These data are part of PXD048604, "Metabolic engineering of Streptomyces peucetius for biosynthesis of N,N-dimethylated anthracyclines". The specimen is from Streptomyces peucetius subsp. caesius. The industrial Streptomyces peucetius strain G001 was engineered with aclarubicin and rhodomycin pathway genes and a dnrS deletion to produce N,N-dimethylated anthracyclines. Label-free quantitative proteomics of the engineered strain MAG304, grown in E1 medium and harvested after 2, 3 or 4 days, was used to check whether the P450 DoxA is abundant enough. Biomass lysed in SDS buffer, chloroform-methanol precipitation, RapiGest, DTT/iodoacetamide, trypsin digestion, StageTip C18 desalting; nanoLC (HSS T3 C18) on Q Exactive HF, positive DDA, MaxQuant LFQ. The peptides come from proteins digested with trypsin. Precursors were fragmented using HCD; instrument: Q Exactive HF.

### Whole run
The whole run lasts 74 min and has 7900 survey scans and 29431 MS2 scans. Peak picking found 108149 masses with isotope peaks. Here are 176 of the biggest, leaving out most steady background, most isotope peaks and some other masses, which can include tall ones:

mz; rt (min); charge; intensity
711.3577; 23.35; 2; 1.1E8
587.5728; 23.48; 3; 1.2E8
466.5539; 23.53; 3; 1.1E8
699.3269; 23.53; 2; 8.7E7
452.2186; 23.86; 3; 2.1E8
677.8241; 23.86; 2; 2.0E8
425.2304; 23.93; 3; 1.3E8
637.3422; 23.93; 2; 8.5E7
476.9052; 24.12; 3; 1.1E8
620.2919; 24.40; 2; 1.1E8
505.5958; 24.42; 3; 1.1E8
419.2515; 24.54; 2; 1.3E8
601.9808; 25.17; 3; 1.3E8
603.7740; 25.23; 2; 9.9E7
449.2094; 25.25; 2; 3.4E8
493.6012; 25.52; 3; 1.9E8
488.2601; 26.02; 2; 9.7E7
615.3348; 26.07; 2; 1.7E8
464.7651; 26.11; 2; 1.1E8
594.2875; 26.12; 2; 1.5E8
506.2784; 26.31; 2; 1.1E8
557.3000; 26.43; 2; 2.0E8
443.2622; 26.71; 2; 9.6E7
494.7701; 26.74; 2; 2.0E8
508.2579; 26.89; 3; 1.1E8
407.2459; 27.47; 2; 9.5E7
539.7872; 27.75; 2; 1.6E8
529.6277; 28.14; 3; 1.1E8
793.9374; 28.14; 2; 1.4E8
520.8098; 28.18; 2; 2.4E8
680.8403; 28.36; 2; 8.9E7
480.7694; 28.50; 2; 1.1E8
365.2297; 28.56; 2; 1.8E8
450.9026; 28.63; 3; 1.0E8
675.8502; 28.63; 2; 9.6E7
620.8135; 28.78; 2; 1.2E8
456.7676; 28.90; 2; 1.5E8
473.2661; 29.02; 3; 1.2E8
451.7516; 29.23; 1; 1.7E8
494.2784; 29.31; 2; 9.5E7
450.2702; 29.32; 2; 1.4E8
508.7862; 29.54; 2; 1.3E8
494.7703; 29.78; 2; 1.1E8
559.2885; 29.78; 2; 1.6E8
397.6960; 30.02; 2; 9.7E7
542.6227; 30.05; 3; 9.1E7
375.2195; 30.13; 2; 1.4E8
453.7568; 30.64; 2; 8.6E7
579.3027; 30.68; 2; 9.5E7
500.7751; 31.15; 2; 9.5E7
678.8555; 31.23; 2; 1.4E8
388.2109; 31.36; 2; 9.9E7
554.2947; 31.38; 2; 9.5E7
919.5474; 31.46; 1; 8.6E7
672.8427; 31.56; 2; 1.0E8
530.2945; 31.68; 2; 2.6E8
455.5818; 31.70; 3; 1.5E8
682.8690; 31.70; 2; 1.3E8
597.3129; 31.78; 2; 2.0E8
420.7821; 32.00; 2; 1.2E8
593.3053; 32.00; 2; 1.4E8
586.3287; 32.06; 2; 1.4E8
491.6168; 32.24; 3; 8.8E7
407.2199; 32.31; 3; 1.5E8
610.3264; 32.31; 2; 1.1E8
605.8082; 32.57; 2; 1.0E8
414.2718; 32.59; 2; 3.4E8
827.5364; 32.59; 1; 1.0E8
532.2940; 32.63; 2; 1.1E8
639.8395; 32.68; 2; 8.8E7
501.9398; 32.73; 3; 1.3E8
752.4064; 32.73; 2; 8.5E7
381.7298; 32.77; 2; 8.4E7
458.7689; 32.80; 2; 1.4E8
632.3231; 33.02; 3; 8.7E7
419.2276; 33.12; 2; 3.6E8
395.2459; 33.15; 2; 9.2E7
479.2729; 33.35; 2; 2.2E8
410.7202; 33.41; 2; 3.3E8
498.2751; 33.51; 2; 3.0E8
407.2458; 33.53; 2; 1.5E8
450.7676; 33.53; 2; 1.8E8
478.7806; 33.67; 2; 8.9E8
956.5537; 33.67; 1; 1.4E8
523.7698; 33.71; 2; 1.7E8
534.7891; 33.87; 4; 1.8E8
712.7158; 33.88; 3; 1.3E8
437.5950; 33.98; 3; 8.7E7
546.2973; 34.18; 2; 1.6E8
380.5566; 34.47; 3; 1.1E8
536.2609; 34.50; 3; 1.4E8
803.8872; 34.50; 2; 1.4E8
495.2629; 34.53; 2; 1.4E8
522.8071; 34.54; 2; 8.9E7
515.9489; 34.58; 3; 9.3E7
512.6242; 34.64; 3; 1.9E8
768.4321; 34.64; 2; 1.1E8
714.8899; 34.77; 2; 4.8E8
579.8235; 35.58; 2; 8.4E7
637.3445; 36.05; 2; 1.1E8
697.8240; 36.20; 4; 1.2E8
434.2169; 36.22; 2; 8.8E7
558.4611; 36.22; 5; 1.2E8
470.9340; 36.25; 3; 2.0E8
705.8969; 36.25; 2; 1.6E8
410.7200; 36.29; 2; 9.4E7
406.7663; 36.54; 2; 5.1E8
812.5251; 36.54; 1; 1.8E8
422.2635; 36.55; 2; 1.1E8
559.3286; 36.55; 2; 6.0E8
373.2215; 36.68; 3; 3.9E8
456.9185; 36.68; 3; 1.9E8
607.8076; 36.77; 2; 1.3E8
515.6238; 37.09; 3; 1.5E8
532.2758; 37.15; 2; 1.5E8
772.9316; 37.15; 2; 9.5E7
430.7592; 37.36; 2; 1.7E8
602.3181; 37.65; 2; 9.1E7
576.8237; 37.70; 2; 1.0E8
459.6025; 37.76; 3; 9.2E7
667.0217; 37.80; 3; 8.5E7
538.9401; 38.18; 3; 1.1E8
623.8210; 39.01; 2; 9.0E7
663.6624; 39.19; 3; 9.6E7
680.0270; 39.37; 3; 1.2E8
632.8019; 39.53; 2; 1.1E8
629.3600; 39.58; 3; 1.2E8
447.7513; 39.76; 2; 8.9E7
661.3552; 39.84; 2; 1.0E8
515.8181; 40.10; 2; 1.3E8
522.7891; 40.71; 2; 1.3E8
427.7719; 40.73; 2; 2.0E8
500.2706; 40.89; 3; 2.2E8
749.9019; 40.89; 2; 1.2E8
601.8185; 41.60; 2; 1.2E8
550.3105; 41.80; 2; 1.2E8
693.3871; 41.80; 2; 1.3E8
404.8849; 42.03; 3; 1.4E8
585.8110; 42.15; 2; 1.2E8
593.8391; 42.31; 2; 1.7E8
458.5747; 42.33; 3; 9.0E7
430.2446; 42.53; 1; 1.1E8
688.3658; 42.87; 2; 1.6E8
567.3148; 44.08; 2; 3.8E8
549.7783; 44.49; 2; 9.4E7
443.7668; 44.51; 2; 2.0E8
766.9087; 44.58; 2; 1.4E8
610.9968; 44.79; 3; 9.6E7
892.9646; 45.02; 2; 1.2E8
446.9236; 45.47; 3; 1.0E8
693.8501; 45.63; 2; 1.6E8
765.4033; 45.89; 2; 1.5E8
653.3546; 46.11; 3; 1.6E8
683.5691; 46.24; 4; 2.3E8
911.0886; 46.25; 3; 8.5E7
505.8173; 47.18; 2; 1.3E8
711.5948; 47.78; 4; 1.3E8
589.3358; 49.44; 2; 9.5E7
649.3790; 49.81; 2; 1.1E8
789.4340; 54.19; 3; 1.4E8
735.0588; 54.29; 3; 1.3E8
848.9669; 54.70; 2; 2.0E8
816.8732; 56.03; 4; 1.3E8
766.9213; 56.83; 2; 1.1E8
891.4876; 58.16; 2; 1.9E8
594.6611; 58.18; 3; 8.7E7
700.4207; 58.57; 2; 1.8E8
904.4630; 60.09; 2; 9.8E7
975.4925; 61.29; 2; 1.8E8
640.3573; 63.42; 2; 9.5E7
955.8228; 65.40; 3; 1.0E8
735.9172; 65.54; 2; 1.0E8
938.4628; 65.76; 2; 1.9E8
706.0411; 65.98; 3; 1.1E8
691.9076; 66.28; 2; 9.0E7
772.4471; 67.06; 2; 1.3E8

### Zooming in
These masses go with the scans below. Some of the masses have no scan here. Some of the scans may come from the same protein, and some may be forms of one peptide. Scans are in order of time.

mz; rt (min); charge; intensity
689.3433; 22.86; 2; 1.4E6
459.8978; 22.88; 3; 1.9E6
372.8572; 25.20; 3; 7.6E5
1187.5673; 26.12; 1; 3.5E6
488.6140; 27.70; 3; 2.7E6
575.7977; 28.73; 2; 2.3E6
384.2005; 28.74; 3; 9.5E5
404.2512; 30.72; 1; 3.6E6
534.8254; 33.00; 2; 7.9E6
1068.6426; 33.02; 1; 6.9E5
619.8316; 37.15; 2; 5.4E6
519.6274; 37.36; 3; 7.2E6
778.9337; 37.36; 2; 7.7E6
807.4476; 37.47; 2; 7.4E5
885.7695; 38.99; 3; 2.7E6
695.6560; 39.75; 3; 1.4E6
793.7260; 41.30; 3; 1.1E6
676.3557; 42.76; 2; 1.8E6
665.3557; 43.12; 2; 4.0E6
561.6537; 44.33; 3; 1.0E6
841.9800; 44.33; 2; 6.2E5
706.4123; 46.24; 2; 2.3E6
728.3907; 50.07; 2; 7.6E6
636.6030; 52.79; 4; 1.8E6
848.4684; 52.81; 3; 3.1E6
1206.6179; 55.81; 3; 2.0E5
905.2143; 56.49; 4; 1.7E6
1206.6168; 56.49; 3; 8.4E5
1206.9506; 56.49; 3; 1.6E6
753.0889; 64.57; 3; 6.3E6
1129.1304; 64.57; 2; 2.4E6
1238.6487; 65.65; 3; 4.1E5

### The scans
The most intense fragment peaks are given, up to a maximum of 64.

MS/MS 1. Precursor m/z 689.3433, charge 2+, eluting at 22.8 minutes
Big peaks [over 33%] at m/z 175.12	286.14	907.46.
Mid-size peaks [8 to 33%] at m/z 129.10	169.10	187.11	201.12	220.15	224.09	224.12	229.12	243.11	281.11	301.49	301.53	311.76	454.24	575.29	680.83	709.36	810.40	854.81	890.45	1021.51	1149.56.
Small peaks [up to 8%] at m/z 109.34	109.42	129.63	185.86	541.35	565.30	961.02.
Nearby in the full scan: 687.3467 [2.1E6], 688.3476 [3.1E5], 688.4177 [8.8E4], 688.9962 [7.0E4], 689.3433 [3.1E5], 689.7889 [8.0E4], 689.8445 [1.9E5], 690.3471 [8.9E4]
Call: VEGANPTGSFKDR (prob. 0.99)
Source protein: Threonine synthase (thrC, A0ABY6IEM2)
Fragment assignments:
907.46  y8
175.12  y1
286.14  b3
201.12  a2
1021.51  y9
229.12  b2
810.40  y7
709.36  y6
454.24  y8^2
575.29  y11^2
1149.56  y11
890.45  y8-NH3
680.83  precursor-NH3^2
243.11  GAN internal
565.30  y4

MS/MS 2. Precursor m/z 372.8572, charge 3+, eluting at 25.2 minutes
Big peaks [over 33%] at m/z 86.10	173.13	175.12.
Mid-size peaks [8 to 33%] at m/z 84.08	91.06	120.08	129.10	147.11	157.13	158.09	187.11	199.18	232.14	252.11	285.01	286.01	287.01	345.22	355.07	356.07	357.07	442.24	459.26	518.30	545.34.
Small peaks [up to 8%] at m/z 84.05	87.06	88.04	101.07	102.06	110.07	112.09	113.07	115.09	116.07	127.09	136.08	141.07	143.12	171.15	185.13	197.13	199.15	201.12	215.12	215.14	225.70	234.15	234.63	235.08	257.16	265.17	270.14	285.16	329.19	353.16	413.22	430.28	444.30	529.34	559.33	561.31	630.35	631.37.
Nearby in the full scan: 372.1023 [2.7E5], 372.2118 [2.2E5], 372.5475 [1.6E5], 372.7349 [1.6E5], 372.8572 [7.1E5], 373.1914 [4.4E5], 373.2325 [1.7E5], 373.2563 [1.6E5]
Call: NHTFGTNLGR (prob. 0.99)
Source protein: Glycerol-3-phosphate dehydrogenase [NAD(P)+] (gpsA, A0ABY6IG04)
Fragment assignments:
86.10  Imm-L/I
175.12  y1
120.08  Imm-F
232.14  y2
252.11  b2
158.09  y1-NH3
345.22  y3
459.26  y4
442.24  y4-NH3
110.07  Imm-H
87.06  a1
353.16  b3
235.08  b2-NH3
285.16  NLG internal
112.09  Imm-R-NH3

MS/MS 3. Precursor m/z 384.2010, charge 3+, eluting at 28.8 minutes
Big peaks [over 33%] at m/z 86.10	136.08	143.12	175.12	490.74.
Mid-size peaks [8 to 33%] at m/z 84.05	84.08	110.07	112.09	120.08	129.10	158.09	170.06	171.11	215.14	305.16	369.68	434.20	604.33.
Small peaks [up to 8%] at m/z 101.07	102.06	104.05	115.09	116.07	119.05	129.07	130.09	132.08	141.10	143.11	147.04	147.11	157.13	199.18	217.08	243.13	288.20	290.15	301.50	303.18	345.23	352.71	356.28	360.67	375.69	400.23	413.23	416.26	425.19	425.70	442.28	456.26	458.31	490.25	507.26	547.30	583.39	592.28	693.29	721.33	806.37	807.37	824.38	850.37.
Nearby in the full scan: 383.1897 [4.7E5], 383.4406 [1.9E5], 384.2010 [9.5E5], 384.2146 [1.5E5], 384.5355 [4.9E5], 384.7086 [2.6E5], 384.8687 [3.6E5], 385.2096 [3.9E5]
Call: GIIEEYRDR (prob. 0.99)
Source protein: Threonine synthase (thrC, A0ABY6IEM2)
Fragment assignments:
86.10  Imm-L/I
143.12  a2
490.74  y7^2
175.12  y1
136.08  Imm-Y
434.20  y6^2
305.16  y4^2
369.68  y5^2
215.14  IE-CO internal
84.05  Imm-E-H2O
171.11  b2
112.09  Imm-R-NH3
158.09  y1-NH3
721.33  y5-NH3
850.37  y6-NH3
102.06  Imm-E
243.13  IE internal
592.28  y4-NH3
425.70  y6-H2O^2 M+1
360.67  y5-H2O^2
425.19  y6-H2O^2
290.15  y2

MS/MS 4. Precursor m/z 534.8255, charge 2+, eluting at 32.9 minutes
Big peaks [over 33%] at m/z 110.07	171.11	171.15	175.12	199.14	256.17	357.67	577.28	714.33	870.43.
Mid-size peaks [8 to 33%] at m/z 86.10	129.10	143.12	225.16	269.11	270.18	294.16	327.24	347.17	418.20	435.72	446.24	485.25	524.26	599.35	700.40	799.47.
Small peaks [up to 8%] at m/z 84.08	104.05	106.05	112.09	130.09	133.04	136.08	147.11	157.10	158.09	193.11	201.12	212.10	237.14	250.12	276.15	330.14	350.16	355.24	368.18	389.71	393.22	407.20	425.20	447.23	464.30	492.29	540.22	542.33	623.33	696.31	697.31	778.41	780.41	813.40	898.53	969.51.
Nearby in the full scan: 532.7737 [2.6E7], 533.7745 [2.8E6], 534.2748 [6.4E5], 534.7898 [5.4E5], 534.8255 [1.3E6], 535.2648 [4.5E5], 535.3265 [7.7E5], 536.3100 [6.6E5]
Call: VAVVTGPNLAK (prob. 0.99)
Source protein: Glycerol-3-phosphate dehydrogenase [NAD(P)+] (gpsA, A0ABY6IG04)
Fragment assignments:
171.11  b2
129.10  y1-H2O
700.40  y7
143.12  a2
270.18  b3
799.47  y8
86.10  Imm-L/I
599.35  y6
84.08  Imm-K-NH3
898.53  y9
147.11  y1
542.33  y5
130.09  y1-NH3
201.12  y2-NH3

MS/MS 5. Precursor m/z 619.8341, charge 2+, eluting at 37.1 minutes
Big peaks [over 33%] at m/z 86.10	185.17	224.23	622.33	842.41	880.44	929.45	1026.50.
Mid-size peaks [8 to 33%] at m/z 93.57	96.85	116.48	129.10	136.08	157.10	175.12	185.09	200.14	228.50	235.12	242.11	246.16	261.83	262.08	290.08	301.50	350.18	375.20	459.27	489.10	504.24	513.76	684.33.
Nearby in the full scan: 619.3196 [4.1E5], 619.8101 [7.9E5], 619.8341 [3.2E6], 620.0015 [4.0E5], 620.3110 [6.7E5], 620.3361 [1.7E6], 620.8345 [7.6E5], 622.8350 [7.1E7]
Call: IVPSGYYGNLR (prob. 0.99)
Fragment assignments:
929.45  y8
842.41  y7
86.10  Imm-L/I
1026.50  y9
185.17  a2
622.33  y5
175.12  y1
136.08  Imm-Y
157.10  PS-CO internal
185.09  PS internal
242.11  PSG internal
459.27  y4
513.76  y9^2

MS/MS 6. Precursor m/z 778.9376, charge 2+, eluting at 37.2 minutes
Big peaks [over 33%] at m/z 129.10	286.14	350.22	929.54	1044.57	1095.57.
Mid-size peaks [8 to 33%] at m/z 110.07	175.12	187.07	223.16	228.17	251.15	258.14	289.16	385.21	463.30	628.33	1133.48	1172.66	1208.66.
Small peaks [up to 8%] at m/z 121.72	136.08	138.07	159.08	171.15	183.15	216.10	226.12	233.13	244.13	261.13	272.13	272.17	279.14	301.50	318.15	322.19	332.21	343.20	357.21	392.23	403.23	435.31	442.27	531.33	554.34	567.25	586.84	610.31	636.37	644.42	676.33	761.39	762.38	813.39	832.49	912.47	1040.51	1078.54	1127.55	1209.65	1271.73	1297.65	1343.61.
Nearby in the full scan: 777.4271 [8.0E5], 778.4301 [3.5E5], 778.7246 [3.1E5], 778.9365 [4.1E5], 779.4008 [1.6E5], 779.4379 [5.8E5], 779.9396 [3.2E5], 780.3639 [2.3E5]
Call: GEVVKDPSTIATAIR (prob. 0.99)
Source protein: Threonine synthase (thrC, A0ABY6IEM2)
Fragment assignments:
929.54  y9
286.14  b3
1044.57  y10
187.07  b2
1172.66  y11
175.12  y1
628.33  b6
258.14  a3
385.21  b4
343.20  VKD internal
586.84  y11^2
357.21  a4
1271.73  y12
226.12  ATA-H2O internal
244.13  ATA internal
442.27  VVKD internal
159.08  a2
832.49  y8
531.33  y5
636.37  y12^2

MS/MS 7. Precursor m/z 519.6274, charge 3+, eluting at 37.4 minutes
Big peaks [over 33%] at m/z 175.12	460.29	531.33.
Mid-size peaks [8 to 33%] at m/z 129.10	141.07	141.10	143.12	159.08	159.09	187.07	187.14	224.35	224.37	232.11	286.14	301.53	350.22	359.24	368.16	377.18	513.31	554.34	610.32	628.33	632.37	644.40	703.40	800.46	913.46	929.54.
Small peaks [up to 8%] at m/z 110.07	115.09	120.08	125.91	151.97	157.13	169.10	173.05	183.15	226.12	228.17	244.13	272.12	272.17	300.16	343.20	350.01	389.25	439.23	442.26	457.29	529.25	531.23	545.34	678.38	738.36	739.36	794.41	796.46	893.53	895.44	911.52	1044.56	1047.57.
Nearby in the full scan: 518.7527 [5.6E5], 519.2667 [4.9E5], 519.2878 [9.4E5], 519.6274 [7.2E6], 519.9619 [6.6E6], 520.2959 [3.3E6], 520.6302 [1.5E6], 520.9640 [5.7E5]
Same neutral mass as scan 6, in a different charge state and at about the same time. Shared peaks include that scan's b2, b3, b6, y1, y5, y9 and y10.
Call: GEVVKDPSTIATAIR (prob. 0.99)
Source protein: Threonine synthase (thrC, A0ABY6IEM2)
Fragment assignments:
531.33  y5
460.29  y4
175.12  y1
159.08  a2
187.07  b2
929.54  y9
286.14  b3
628.33  b6
913.46  b9
644.40  y6
513.31  y5-H2O
359.24  y3
610.32  b6-H2O
794.41  b8-H2O
442.26  VVKD internal
911.52  y9-H2O
228.17  VK internal
244.13  KD internal
1044.56  y10
895.44  b9-H2O
343.20  VKD internal

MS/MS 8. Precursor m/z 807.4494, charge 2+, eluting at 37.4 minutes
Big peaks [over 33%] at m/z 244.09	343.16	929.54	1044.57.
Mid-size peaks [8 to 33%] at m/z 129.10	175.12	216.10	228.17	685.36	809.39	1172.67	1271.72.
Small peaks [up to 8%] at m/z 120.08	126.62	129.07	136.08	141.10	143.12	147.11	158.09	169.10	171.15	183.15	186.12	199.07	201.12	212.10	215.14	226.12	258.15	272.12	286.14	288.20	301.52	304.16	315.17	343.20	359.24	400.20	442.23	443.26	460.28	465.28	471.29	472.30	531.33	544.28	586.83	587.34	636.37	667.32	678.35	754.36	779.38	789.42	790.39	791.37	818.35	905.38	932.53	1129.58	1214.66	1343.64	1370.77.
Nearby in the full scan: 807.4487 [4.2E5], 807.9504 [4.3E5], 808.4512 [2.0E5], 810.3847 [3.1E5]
Relative to scan 6, the neutral mass is about 57.02 Da heavier. Recurring here: that scan's y1, y5, y9, y10, y11, y11^2, y12 and y12^2. Moved by the same mass: scan 6's b2 to 244.09, b3 to 343.16, b4 to 442.23, b6 to 685.36.
Call: [Carbamidomethyl]-GEVVKDPSTIATAIR (prob. 0.70)
Source protein: Threonine synthase (thrC, A0ABY6IEM2), if the peptide is right
Fragment assignments:
929.54  y9
244.09  b2
343.16  b3
1044.57  y10
1172.67  y11
216.10  a2
175.12  y1
685.36  b6
1271.72  y12
228.17  VK internal
286.14  PST internal
315.17  a3
531.33  y5
343.20  VKD internal
586.83  y11^2
442.23  b4
359.24  y3
636.37  y12^2
215.14  TI internal
288.20  y2
158.09  y1-NH3
443.26  y4-NH3

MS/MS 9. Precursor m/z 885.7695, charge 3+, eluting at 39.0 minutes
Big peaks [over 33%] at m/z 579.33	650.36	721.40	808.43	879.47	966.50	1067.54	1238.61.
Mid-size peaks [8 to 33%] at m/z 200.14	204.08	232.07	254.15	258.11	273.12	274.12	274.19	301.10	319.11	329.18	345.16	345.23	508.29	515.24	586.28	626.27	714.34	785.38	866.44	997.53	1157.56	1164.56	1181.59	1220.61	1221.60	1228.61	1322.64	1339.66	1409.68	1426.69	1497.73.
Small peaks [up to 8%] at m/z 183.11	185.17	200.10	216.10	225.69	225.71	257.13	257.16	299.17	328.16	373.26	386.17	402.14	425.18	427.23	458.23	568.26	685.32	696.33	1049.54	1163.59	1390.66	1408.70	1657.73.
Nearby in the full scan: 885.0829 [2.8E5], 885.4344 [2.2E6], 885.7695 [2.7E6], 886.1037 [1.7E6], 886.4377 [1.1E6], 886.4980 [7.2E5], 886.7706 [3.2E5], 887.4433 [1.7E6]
Call: AKEEGAQAVIC[Carbamidomethyl]ASTGNTSASAAAYAVR via the M+1 peak (prob. 0.99)
Source protein: Threonine synthase (thrC, A0ABY6IEM2)
Fragment assignments:
966.50  y10
808.43  y8
879.47  y9
650.36  y6
1238.61  y13
1067.54  y11
721.40  y7
579.33  y5
997.53  b10
508.29  y4
785.38  b8
1181.59  y12
1339.66  y14
1426.69  y15
345.23  y3
1221.60  y13-NH3
714.34  b7
1157.56  b11
1220.61  y13-H2O
274.19  y2
232.07  C[Carbamidomethyl]A internal
586.28  b6
866.44  b9-H2O
274.12  IC[Carbamidomethyl] internal
200.14  b2
1228.61  b12
515.24  b5
345.16  IC[Carbamidomethyl]A internal
301.10  C[Carbamidomethyl]AS-H2O internal
258.11  EGA internal
319.11  C[Carbamidomethyl]AS internal
273.12  TGN internal
329.18  b3
1497.73  y16
204.08  C[Carbamidomethyl]A-CO internal
1164.56  y12-NH3
1322.64  y14-NH3
458.23  b4
183.11  b2-NH3
328.16  GAQA internal
216.10  NT internal
696.33  b7-H2O
1163.59  y12-H2O
386.17  EGAQ internal
257.13  GAQ internal
257.16  y2-NH3
200.10  AQ internal
299.17  QAV internal
1049.54  y11-H2O

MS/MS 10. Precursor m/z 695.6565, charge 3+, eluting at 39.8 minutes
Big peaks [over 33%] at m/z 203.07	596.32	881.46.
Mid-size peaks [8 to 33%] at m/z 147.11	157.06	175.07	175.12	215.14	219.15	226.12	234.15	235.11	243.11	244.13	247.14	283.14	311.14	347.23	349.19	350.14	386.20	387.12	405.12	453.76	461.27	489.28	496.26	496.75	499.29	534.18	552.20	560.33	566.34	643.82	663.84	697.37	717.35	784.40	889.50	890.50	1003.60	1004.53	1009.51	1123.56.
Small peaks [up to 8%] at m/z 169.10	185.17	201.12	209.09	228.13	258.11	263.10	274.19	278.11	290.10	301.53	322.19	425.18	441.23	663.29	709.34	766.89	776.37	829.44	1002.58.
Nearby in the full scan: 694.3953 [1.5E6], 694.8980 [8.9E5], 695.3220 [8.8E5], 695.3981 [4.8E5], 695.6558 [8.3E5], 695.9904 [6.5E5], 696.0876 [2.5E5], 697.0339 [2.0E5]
Call: SDSDFVFYNQPSHASGAVR via the M+1 peak (prob. 0.99)
Fragment assignments:
881.46  y9
203.07  b2
175.12  y1
226.12  QP internal
717.35  y13^2
283.14  FY-CO internal
496.75  y10-NH3^2
247.14  FV internal
489.28  y5
697.37  y7
387.12  b4-H2O
219.15  FV-CO internal
350.14  SDF internal
784.40  y8
405.12  b4
175.07  a2
1123.56  y11
1009.51  y10
643.82  y12^2
349.19  y7^2
534.18  b5-H2O
311.14  FY internal
243.11  NQ internal
496.26  y10-H2O^2
235.11  DF-CO internal
552.20  b5
441.23  y9^2
766.89  y14^2
278.11  YN internal
425.18  FYN internal
263.10  DF internal
290.10  b3
228.13  GAV internal
274.19  y2

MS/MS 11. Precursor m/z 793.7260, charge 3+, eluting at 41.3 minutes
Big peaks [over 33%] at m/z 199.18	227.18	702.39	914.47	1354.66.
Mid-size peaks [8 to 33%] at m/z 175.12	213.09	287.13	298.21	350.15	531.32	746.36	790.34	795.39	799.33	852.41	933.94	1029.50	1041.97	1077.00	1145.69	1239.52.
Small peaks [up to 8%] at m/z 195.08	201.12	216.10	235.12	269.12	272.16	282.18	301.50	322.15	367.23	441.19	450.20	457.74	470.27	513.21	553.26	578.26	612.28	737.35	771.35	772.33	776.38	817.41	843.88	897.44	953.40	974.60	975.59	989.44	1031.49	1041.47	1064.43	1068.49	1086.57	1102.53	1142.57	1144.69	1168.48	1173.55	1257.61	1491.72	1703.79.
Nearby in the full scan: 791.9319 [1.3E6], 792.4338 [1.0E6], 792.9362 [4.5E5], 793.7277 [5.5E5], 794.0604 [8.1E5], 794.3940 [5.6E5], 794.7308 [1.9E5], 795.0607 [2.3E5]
Call: no reliable match

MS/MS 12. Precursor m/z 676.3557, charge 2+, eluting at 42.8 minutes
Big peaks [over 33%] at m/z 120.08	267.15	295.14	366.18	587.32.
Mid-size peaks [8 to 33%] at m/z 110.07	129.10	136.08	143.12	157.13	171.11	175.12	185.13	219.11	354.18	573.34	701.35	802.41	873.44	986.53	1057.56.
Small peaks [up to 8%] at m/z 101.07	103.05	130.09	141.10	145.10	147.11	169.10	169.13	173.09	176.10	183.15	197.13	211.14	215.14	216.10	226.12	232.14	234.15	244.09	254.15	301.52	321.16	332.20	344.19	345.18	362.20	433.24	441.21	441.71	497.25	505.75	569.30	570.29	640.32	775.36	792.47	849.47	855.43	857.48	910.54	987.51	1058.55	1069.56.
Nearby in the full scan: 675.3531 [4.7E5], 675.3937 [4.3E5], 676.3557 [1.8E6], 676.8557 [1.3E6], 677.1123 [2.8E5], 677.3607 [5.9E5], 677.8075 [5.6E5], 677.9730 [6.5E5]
Call: FFALATNPGAQSK (prob. 0.99)
Source protein: ABC transporter substrate-binding protein (OGH68_27020, A0ABY6IFP2)
Fragment assignments:
120.08  Imm-F
587.32  y6
267.15  a2
295.14  b2
366.18  b3
873.44  y9
802.41  y8
129.10  y1-H2O
354.18  PGAQ internal
1057.56  y11
701.35  y7
986.53  y10
185.13  AL internal
157.13  AL-CO internal
219.11  FA internal
569.30  y6-H2O
433.24  y4
332.20  FAL internal
362.20  y3
130.09  y1-NH3
147.11  y1
855.43  y9-H2O
344.19  y3-H2O
234.15  y2
173.09  AT internal
345.18  y3-NH3
145.10  AT-CO internal
570.29  y6-NH3
101.07  Imm-Q
216.10  TN internal
441.21  PGAQS internal
226.12  PGA internal

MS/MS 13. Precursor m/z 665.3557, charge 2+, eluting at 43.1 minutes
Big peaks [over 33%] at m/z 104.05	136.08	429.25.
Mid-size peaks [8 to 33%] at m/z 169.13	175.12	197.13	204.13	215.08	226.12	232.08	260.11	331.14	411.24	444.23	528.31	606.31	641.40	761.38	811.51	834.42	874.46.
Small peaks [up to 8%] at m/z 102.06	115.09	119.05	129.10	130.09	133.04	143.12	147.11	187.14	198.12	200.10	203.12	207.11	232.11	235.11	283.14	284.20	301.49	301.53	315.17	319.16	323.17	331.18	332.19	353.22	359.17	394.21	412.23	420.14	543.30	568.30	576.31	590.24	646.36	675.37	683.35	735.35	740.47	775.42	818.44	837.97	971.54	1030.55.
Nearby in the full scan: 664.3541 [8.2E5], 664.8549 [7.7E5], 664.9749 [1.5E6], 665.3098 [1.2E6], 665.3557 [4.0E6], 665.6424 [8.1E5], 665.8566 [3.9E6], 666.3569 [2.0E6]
Call: AGMVC[Carbamidomethyl]AVLVPQGK (prob. 0.99)
Source protein: Threonine synthase (thrC, A0ABY6IEM2)
Fragment assignments:
429.25  y4
104.05  Imm-M
260.11  b3
331.14  VC[Carbamidomethyl]A internal
226.12  PQ internal
169.13  VP-CO internal
411.24  y4-H2O
232.08  C[Carbamidomethyl]A internal
197.13  VP internal
528.31  y5
204.13  y2
641.40  y6
811.51  y8
444.23  C[Carbamidomethyl]AVL internal
740.47  y7
129.10  y1-H2O
283.14  PQG internal
971.54  y9
331.18  a4
359.17  b4
147.11  y1
332.19  y3
590.24  b6
130.09  y1-NH3
284.20  AVL internal
412.23  y4-NH3
232.11  a3
315.17  y3-NH3
133.04  Imm-C(cam)
198.12  PQ-CO internal

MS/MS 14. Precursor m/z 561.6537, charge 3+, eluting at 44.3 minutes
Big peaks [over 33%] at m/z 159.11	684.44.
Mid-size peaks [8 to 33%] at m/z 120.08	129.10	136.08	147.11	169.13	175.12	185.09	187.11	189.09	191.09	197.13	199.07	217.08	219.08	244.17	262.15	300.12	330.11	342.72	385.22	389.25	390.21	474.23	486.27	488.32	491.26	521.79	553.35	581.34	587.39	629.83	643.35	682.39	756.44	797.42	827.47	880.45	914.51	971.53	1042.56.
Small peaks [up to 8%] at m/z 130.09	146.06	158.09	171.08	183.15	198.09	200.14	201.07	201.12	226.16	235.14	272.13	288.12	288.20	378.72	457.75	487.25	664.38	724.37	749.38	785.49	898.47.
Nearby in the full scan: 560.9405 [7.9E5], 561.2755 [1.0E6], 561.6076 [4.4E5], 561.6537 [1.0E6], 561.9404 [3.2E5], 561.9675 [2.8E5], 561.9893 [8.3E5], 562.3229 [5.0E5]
Call: DRLPVTDTTPVVTLR (prob. 0.99)
Source protein: Threonine synthase (thrC, A0ABY6IEM2)
Fragment assignments:
684.44  y6
488.32  y4
581.34  b5
797.42  b7
175.12  y1
390.21  b7-H2O^2
385.22  b3
342.72  y6^2
587.39  y5
880.45  b8-H2O
389.25  y3
553.35  a5
682.39  b6
491.26  b9-H2O^2
288.20  y2
272.13  b2
158.09  y1-NH3
664.38  b6-H2O
785.49  y7

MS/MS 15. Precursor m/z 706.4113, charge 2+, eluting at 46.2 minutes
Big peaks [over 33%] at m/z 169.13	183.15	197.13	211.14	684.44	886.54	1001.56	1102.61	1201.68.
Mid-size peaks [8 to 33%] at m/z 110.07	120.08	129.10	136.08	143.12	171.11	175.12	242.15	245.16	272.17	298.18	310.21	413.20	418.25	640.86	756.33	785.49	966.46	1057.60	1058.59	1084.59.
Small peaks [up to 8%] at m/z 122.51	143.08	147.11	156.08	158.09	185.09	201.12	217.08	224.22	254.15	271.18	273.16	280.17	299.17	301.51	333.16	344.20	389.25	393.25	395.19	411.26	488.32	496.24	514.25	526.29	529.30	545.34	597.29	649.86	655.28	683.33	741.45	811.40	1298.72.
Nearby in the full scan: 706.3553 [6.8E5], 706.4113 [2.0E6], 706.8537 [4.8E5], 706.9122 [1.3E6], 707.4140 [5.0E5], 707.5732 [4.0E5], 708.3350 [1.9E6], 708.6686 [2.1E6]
Compared with scan 14, the neutral mass is about 271.13 Da lighter. Shared peaks include scan 14's y1, y3, y4, y6 and y7. Shifted by that mass: that scan's b5 to 310.21 (b3 here), b6 to 411.26 (b4 here), b7 to 526.29 (b5 here).
Call: LPVTDTTPVVTLR (prob. 0.99)
Source protein: Threonine synthase (thrC, A0ABY6IEM2)
Fragment assignments:
1102.61  y10
169.13  PV-CO internal
211.14  b2
684.44  y6
197.13  PV internal
183.15  a2
886.54  y8
1201.68  y11
1001.56  y9
175.12  y1
785.49  y7
413.20  PVTD internal
298.18  PVT internal
310.21  b3
640.86  y12-H2O^2
1084.59  y10-H2O
217.08  TD internal
389.25  y3
201.12  VT internal
280.17  PVT-H2O internal
649.86  y12^2
526.29  b5
271.18  y2-NH3
411.26  b4
158.09  y1-NH3
488.32  y4
514.25  PVTDT internal
393.25  y7^2
Probable co-eluting peptide: GIAGFPLTGGEQQH (2+, m/z 706.35): y1 156.08, b2 171.11, b3 242.15, b4 299.17, y6 655.28, y7 756.33, y9 966.46

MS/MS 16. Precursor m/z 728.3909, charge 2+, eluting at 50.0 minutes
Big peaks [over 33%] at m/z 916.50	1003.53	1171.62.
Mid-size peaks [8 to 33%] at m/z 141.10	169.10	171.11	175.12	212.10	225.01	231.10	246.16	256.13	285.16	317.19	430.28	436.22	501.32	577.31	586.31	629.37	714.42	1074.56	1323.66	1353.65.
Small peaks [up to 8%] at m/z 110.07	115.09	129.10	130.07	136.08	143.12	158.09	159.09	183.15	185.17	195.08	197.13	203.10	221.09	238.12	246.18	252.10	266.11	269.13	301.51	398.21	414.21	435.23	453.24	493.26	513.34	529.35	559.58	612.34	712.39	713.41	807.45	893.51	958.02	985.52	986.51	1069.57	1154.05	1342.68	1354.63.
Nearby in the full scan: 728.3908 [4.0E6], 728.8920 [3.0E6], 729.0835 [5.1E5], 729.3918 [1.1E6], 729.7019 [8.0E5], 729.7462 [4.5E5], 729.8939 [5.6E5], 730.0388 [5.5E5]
Call: IGNPASWTQALAAR (prob. 0.99)
Source protein: Threonine synthase (thrC, A0ABY6IEM2)
Fragment assignments:
1003.53  y9
916.50  y8
1171.62  y11
169.10  PA internal
1074.56  y10
629.37  y6
141.10  PA-CO internal
586.31  y11^2
175.12  y1
285.16  b3
171.11  b2
501.32  y5
256.13  PAS internal
317.19  y3
430.28  y4
436.22  b5-NH3
577.31  y11-H2O^2
246.16  y2
212.10  NP internal
159.09  Imm-W
986.51  y9-NH3
143.12  a2
985.52  y9-H2O
158.09  y1-NH3
238.12  PAS-H2O internal
612.34  y6-NH3
453.24  b5
1342.68  y13
435.23  b5-H2O
493.26  y9-H2O^2
269.13  GNP internal

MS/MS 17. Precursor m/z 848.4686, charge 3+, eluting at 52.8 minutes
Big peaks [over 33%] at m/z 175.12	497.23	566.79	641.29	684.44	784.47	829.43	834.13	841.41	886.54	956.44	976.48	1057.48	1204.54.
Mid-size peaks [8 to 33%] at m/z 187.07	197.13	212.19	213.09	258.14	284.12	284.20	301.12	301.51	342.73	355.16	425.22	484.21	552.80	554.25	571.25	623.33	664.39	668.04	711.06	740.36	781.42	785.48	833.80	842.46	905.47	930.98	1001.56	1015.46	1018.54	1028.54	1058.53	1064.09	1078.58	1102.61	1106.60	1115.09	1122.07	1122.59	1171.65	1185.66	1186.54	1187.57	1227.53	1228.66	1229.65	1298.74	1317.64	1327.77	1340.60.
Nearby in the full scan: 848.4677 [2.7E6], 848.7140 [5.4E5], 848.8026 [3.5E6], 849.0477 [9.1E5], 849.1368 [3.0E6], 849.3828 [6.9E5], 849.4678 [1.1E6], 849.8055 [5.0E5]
Relative to scan 14, this peptide measures about 860.44 Da heavier. Shared peaks include that scan's y1, y6, y6^2 and y7.
Call: GIIEEYRDRLPVTDTTPVVTLR (prob. 0.99)
Source protein: Threonine synthase (thrC, A0ABY6IEM2)
Fragment assignments:
886.54  y8
829.43  b14^2
175.12  y1
784.47  y14^2
684.44  y6
976.48  b8
566.79  b9^2
1028.54  b18^2
1298.74  y12
1102.61  y10
842.46  precursor-H2O^3
785.48  y7
342.73  y6^2
1001.56  y9
284.20  b3
1122.07  y19-NH3^2
623.33  b10^2

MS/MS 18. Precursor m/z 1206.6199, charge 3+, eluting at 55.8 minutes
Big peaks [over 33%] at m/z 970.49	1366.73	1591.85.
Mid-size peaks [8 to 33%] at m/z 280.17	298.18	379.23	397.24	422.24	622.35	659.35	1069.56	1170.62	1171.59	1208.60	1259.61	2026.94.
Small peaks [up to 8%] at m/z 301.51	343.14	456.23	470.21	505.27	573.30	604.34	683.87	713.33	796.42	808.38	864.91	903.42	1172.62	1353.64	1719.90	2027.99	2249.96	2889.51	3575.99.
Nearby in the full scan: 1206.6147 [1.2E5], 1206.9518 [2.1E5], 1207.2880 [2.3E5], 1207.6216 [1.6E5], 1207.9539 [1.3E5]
Call: IVC[Carbamidomethyl]TVTGN[Deamidated]GLKDPDWAVAGAPQPVTVPVDAAAAAER (prob. 0.80)
Source protein: Threonine synthase (thrC, A0ABY6IEM2), if the peptide is right
Fragment assignments:
970.49  y10
1366.73  y14
1591.85  y16
659.35  y7
1170.62  y12
1171.59  y24-NH3^2
397.24  PVTV internal
1069.56  y11
298.18  PVT internal
1259.61  b12
280.17  PVT-H2O internal
622.35  PQPVTV internal
1719.90  y18
796.42  y16^2
683.87  y14^2
864.91  b16^2
573.30  b5
903.42  b9
470.21  PDWA internal
456.23  b4-H2O

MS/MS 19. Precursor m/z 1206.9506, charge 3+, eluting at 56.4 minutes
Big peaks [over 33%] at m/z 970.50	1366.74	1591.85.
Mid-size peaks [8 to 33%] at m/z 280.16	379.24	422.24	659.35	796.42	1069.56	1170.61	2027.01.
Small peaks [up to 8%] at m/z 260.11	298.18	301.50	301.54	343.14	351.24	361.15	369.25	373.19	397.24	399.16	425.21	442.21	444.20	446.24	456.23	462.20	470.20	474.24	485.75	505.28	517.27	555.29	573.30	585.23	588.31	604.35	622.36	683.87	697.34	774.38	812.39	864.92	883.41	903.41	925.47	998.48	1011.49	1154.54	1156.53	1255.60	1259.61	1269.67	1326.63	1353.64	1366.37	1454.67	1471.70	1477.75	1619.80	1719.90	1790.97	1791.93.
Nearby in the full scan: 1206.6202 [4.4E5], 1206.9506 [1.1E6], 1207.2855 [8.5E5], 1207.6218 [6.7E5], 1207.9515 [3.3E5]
Call: IVC[Carbamidomethyl]TVTGN[Deamidated]GLKDPDWAVAGAPQPVTVPVDAAAAAER via the M+1 peak (prob. 0.90)
Source protein: Threonine synthase (thrC, A0ABY6IEM2)
Fragment assignments:
970.50  y10
1591.85  y16
1366.74  y14
1170.61  y12
659.35  y7
422.24  PQPV internal
2027.01  b20
1069.56  y11
280.16  PVT-H2O internal
796.42  y16^2
1719.90  y18
298.18  PVT internal
397.24  PVTV internal
456.23  b4-H2O
555.29  b5-H2O
683.87  y14^2
1259.61  b12
622.36  PQPVTV internal
774.38  y8
573.30  b5
474.24  b4
470.20  PDWA internal
1269.67  y13
373.19  b3
1454.67  b14-NH3
343.14  VC[Carbamidomethyl]T-H2O internal
1790.97  y19
1471.70  b14
446.24  y4
588.31  y6
485.75  y10^2
864.92  b16^2
399.16  PDW internal
903.41  b9
361.15  VC[Carbamidomethyl]T internal
1477.75  y15-NH3
260.11  VC[Carbamidomethyl] internal
517.27  y5

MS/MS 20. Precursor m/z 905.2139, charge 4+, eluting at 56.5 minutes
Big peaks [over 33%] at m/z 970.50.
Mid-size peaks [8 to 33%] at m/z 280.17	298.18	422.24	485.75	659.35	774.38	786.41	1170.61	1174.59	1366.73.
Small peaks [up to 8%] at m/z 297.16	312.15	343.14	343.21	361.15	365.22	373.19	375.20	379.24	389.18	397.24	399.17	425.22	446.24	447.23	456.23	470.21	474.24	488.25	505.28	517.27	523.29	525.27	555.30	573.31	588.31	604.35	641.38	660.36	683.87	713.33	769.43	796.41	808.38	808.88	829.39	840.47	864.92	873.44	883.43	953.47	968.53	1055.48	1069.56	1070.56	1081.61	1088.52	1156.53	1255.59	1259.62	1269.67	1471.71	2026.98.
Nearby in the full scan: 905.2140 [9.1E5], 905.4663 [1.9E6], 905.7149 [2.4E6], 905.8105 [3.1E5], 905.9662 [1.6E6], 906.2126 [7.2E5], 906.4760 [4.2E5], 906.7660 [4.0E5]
Call: IVC[Carbamidomethyl]TVTGN[Deamidated]GLKDPDWAVAGAPQPVTVPVDAAAAAER (prob. 0.90)
Source protein: Threonine synthase (thrC, A0ABY6IEM2)
Fragment assignments:
970.50  y10
280.17  PVT-H2O internal
1170.61  y12
1366.73  y14
659.35  y7
774.38  y8
422.24  PQPV internal
485.75  y10^2
298.18  PVT internal
1069.56  y11
588.31  y6
873.44  y9
312.15  PVD internal
1259.62  b12
456.23  b4-H2O
517.27  y5
373.19  b3
555.30  b5-H2O
474.24  b4
343.14  VC[Carbamidomethyl]T-H2O internal
864.92  b16^2
446.24  y4
573.31  b5
397.24  PVTV internal
1471.71  b14
470.21  PDWA internal
375.20  y3
399.17  PDW internal
2026.98  b20
683.87  y14^2
953.47  y10-NH3
525.27  PVDAAA internal
829.39  b15^2
1269.67  y13
297.16  APQ internal
523.29  PQPVT internal
361.15  VC[Carbamidomethyl]T internal

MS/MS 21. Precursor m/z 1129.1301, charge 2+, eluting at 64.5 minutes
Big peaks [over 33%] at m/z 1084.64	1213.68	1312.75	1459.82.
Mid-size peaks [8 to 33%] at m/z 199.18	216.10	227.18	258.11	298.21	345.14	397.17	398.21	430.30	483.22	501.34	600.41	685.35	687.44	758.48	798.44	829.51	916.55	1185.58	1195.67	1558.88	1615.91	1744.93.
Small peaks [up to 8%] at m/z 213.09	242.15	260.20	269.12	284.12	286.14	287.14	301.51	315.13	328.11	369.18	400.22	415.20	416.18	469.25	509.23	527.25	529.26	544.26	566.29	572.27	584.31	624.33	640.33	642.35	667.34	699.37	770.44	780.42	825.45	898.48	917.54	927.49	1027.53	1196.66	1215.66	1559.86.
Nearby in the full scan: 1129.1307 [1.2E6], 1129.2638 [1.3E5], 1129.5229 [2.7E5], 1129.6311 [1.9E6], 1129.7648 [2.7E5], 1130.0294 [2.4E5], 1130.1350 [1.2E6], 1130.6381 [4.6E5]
Call: LLASQEGVFVEPASAASVAGLLK (prob. 0.99)
Source protein: Threonine synthase (thrC, A0ABY6IEM2)
Fragment assignments:
1084.64  y12
1459.82  y15
1213.68  y13
1312.75  y14
501.34  y5
227.18  b2
1615.91  y17
687.44  y7
199.18  a2
430.30  y4
216.10  SQ internal
298.21  b3
758.48  y8
829.51  y9
1744.93  y18
916.55  y10
258.11  QE internal
798.44  b8
1195.67  y13-H2O
600.41  y6
1558.88  y16
345.14  SQE internal
315.13  QEG internal
780.42  b8-H2O
287.14  ASQ internal
699.37  b7
416.18  ASQE internal
400.22  LASQ internal
1196.66  y13-NH3
642.35  b6
286.14  EGV internal
260.20  y2
269.12  ASQ-H2O internal
927.49  b9-H2O
242.15  AGL internal
624.33  b6-H2O

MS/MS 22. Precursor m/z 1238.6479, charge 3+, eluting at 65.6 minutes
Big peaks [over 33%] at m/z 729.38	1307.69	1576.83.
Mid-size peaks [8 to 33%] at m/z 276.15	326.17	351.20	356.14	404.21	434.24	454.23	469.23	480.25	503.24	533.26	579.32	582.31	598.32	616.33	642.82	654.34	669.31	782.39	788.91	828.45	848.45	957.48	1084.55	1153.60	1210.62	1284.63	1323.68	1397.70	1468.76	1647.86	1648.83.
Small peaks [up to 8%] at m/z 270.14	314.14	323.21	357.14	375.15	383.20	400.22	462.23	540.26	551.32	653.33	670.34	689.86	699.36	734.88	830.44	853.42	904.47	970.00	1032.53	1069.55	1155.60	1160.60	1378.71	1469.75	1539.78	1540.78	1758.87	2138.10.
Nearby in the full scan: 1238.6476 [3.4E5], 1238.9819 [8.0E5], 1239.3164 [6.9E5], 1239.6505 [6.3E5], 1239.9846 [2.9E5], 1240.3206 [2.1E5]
Call: SESAKLPEELAELAATLNAQAPTAPGPVEVPVEGAKE (prob. 0.99)
Fragment assignments:
1307.69  y13
729.38  y7
1576.83  y16
616.33  b6
579.32  PGPVEV internal
654.34  y13^2
828.45  y8
1647.86  y17
642.82  b12^2
1284.63  b12
404.21  y4
356.14  PEE internal
1468.76  b14
669.31  PEELAE internal
598.32  b6-H2O
1397.70  b13
480.25  PGPVE internal
1153.60  y11
957.48  y9
454.23  PVEGA internal
469.23  LPEE internal
351.20  PGPV internal
276.15  y2
788.91  y16^2
326.17  PVE internal
533.26  y5
1084.55  b10
503.24  b5
1210.62  y12
1540.78  y31-H2O^2
1378.71  y14
270.14  APT internal
357.14  b4-H2O
970.00  b19^2
1758.87  y18-NH3
1155.60  b11
689.86  y14^2
734.88  b14^2
2138.10  b21
540.26  PEELA internal
400.22  ATLN internal
1069.55  b21^2
699.36  b13^2
1539.78  b15
375.15  b4

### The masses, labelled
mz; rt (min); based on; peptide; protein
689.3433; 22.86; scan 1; VEGANPTGSFKDR; thrC
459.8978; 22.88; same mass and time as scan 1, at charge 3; VEGANPTGSFKDR; thrC
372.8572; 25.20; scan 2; NHTFGTNLGR; gpsA
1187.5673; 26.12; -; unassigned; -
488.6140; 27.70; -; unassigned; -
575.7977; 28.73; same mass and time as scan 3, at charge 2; GIIEEYRDR; thrC
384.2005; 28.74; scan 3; GIIEEYRDR; thrC
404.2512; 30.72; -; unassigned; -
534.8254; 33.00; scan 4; VAVVTGPNLAK; gpsA
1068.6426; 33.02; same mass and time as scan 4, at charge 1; VAVVTGPNLAK; gpsA
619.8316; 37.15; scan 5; IVPSGYYGNLR; -
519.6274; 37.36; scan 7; GEVVKDPSTIATAIR; thrC
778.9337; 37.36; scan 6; GEVVKDPSTIATAIR; thrC
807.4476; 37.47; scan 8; [Carbamidomethyl]-GEVVKDPSTIATAIR (uncertain); thrC, if the peptide is right
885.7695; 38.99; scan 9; AKEEGAQAVIC[Carbamidomethyl]ASTGNTSASAAAYAVR via the M+1 peak; thrC
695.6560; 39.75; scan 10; SDSDFVFYNQPSHASGAVR via the M+1 peak; -
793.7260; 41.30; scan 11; unassigned; -
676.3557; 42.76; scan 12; FFALATNPGAQSK; ABC transporter substrate-binding protein (A0ABY6IFP2)
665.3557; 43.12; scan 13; AGMVC[Carbamidomethyl]AVLVPQGK; thrC
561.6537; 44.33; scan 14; DRLPVTDTTPVVTLR; thrC
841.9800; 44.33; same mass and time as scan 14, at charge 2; DRLPVTDTTPVVTLR; thrC
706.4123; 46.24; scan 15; LPVTDTTPVVTLR; thrC
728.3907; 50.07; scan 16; IGNPASWTQALAAR; thrC
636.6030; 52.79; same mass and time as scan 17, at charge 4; GIIEEYRDRLPVTDTTPVVTLR; thrC
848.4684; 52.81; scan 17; GIIEEYRDRLPVTDTTPVVTLR; thrC
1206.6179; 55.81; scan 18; IVC[Carbamidomethyl]TVTGN[Deamidated]GLKDPDWAVAGAPQPVTVPVDAAAAAER (uncertain); thrC, if the peptide is right
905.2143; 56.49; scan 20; IVC[Carbamidomethyl]TVTGN[Deamidated]GLKDPDWAVAGAPQPVTVPVDAAAAAER; thrC
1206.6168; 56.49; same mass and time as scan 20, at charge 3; IVC[Carbamidomethyl]TVTGN[Deamidated]GLKDPDWAVAGAPQPVTVPVDAAAAAER; thrC
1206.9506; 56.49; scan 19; IVC[Carbamidomethyl]TVTGN[Deamidated]GLKDPDWAVAGAPQPVTVPVDAAAAAER via the M+1 peak; thrC
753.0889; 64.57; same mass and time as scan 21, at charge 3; LLASQEGVFVEPASAASVAGLLK; thrC
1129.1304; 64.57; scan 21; LLASQEGVFVEPASAASVAGLLK; thrC
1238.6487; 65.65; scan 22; SESAKLPEELAELAATLNAQAPTAPGPVEVPVEGAKE; -

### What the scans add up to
- Scans 1, 3, 6, 7, 9, 13, 14, 15, 16, 17, 19, 20 and 21: 11 peptides of Threonine synthase (thrC, A0ABY6IEM2). These scans cover residues 11-32, 56-68, 77-116, 233-261, 282-304 and 317-352 of its 356 residues. Scans 8 and 18 may belong here too.
- Scans 2 and 4: 2 peptides of Glycerol-3-phosphate dehydrogenase [NAD(P)+] (gpsA, A0ABY6IG04). These scans cover residues 134-144 and 259-268 of its 336 residues.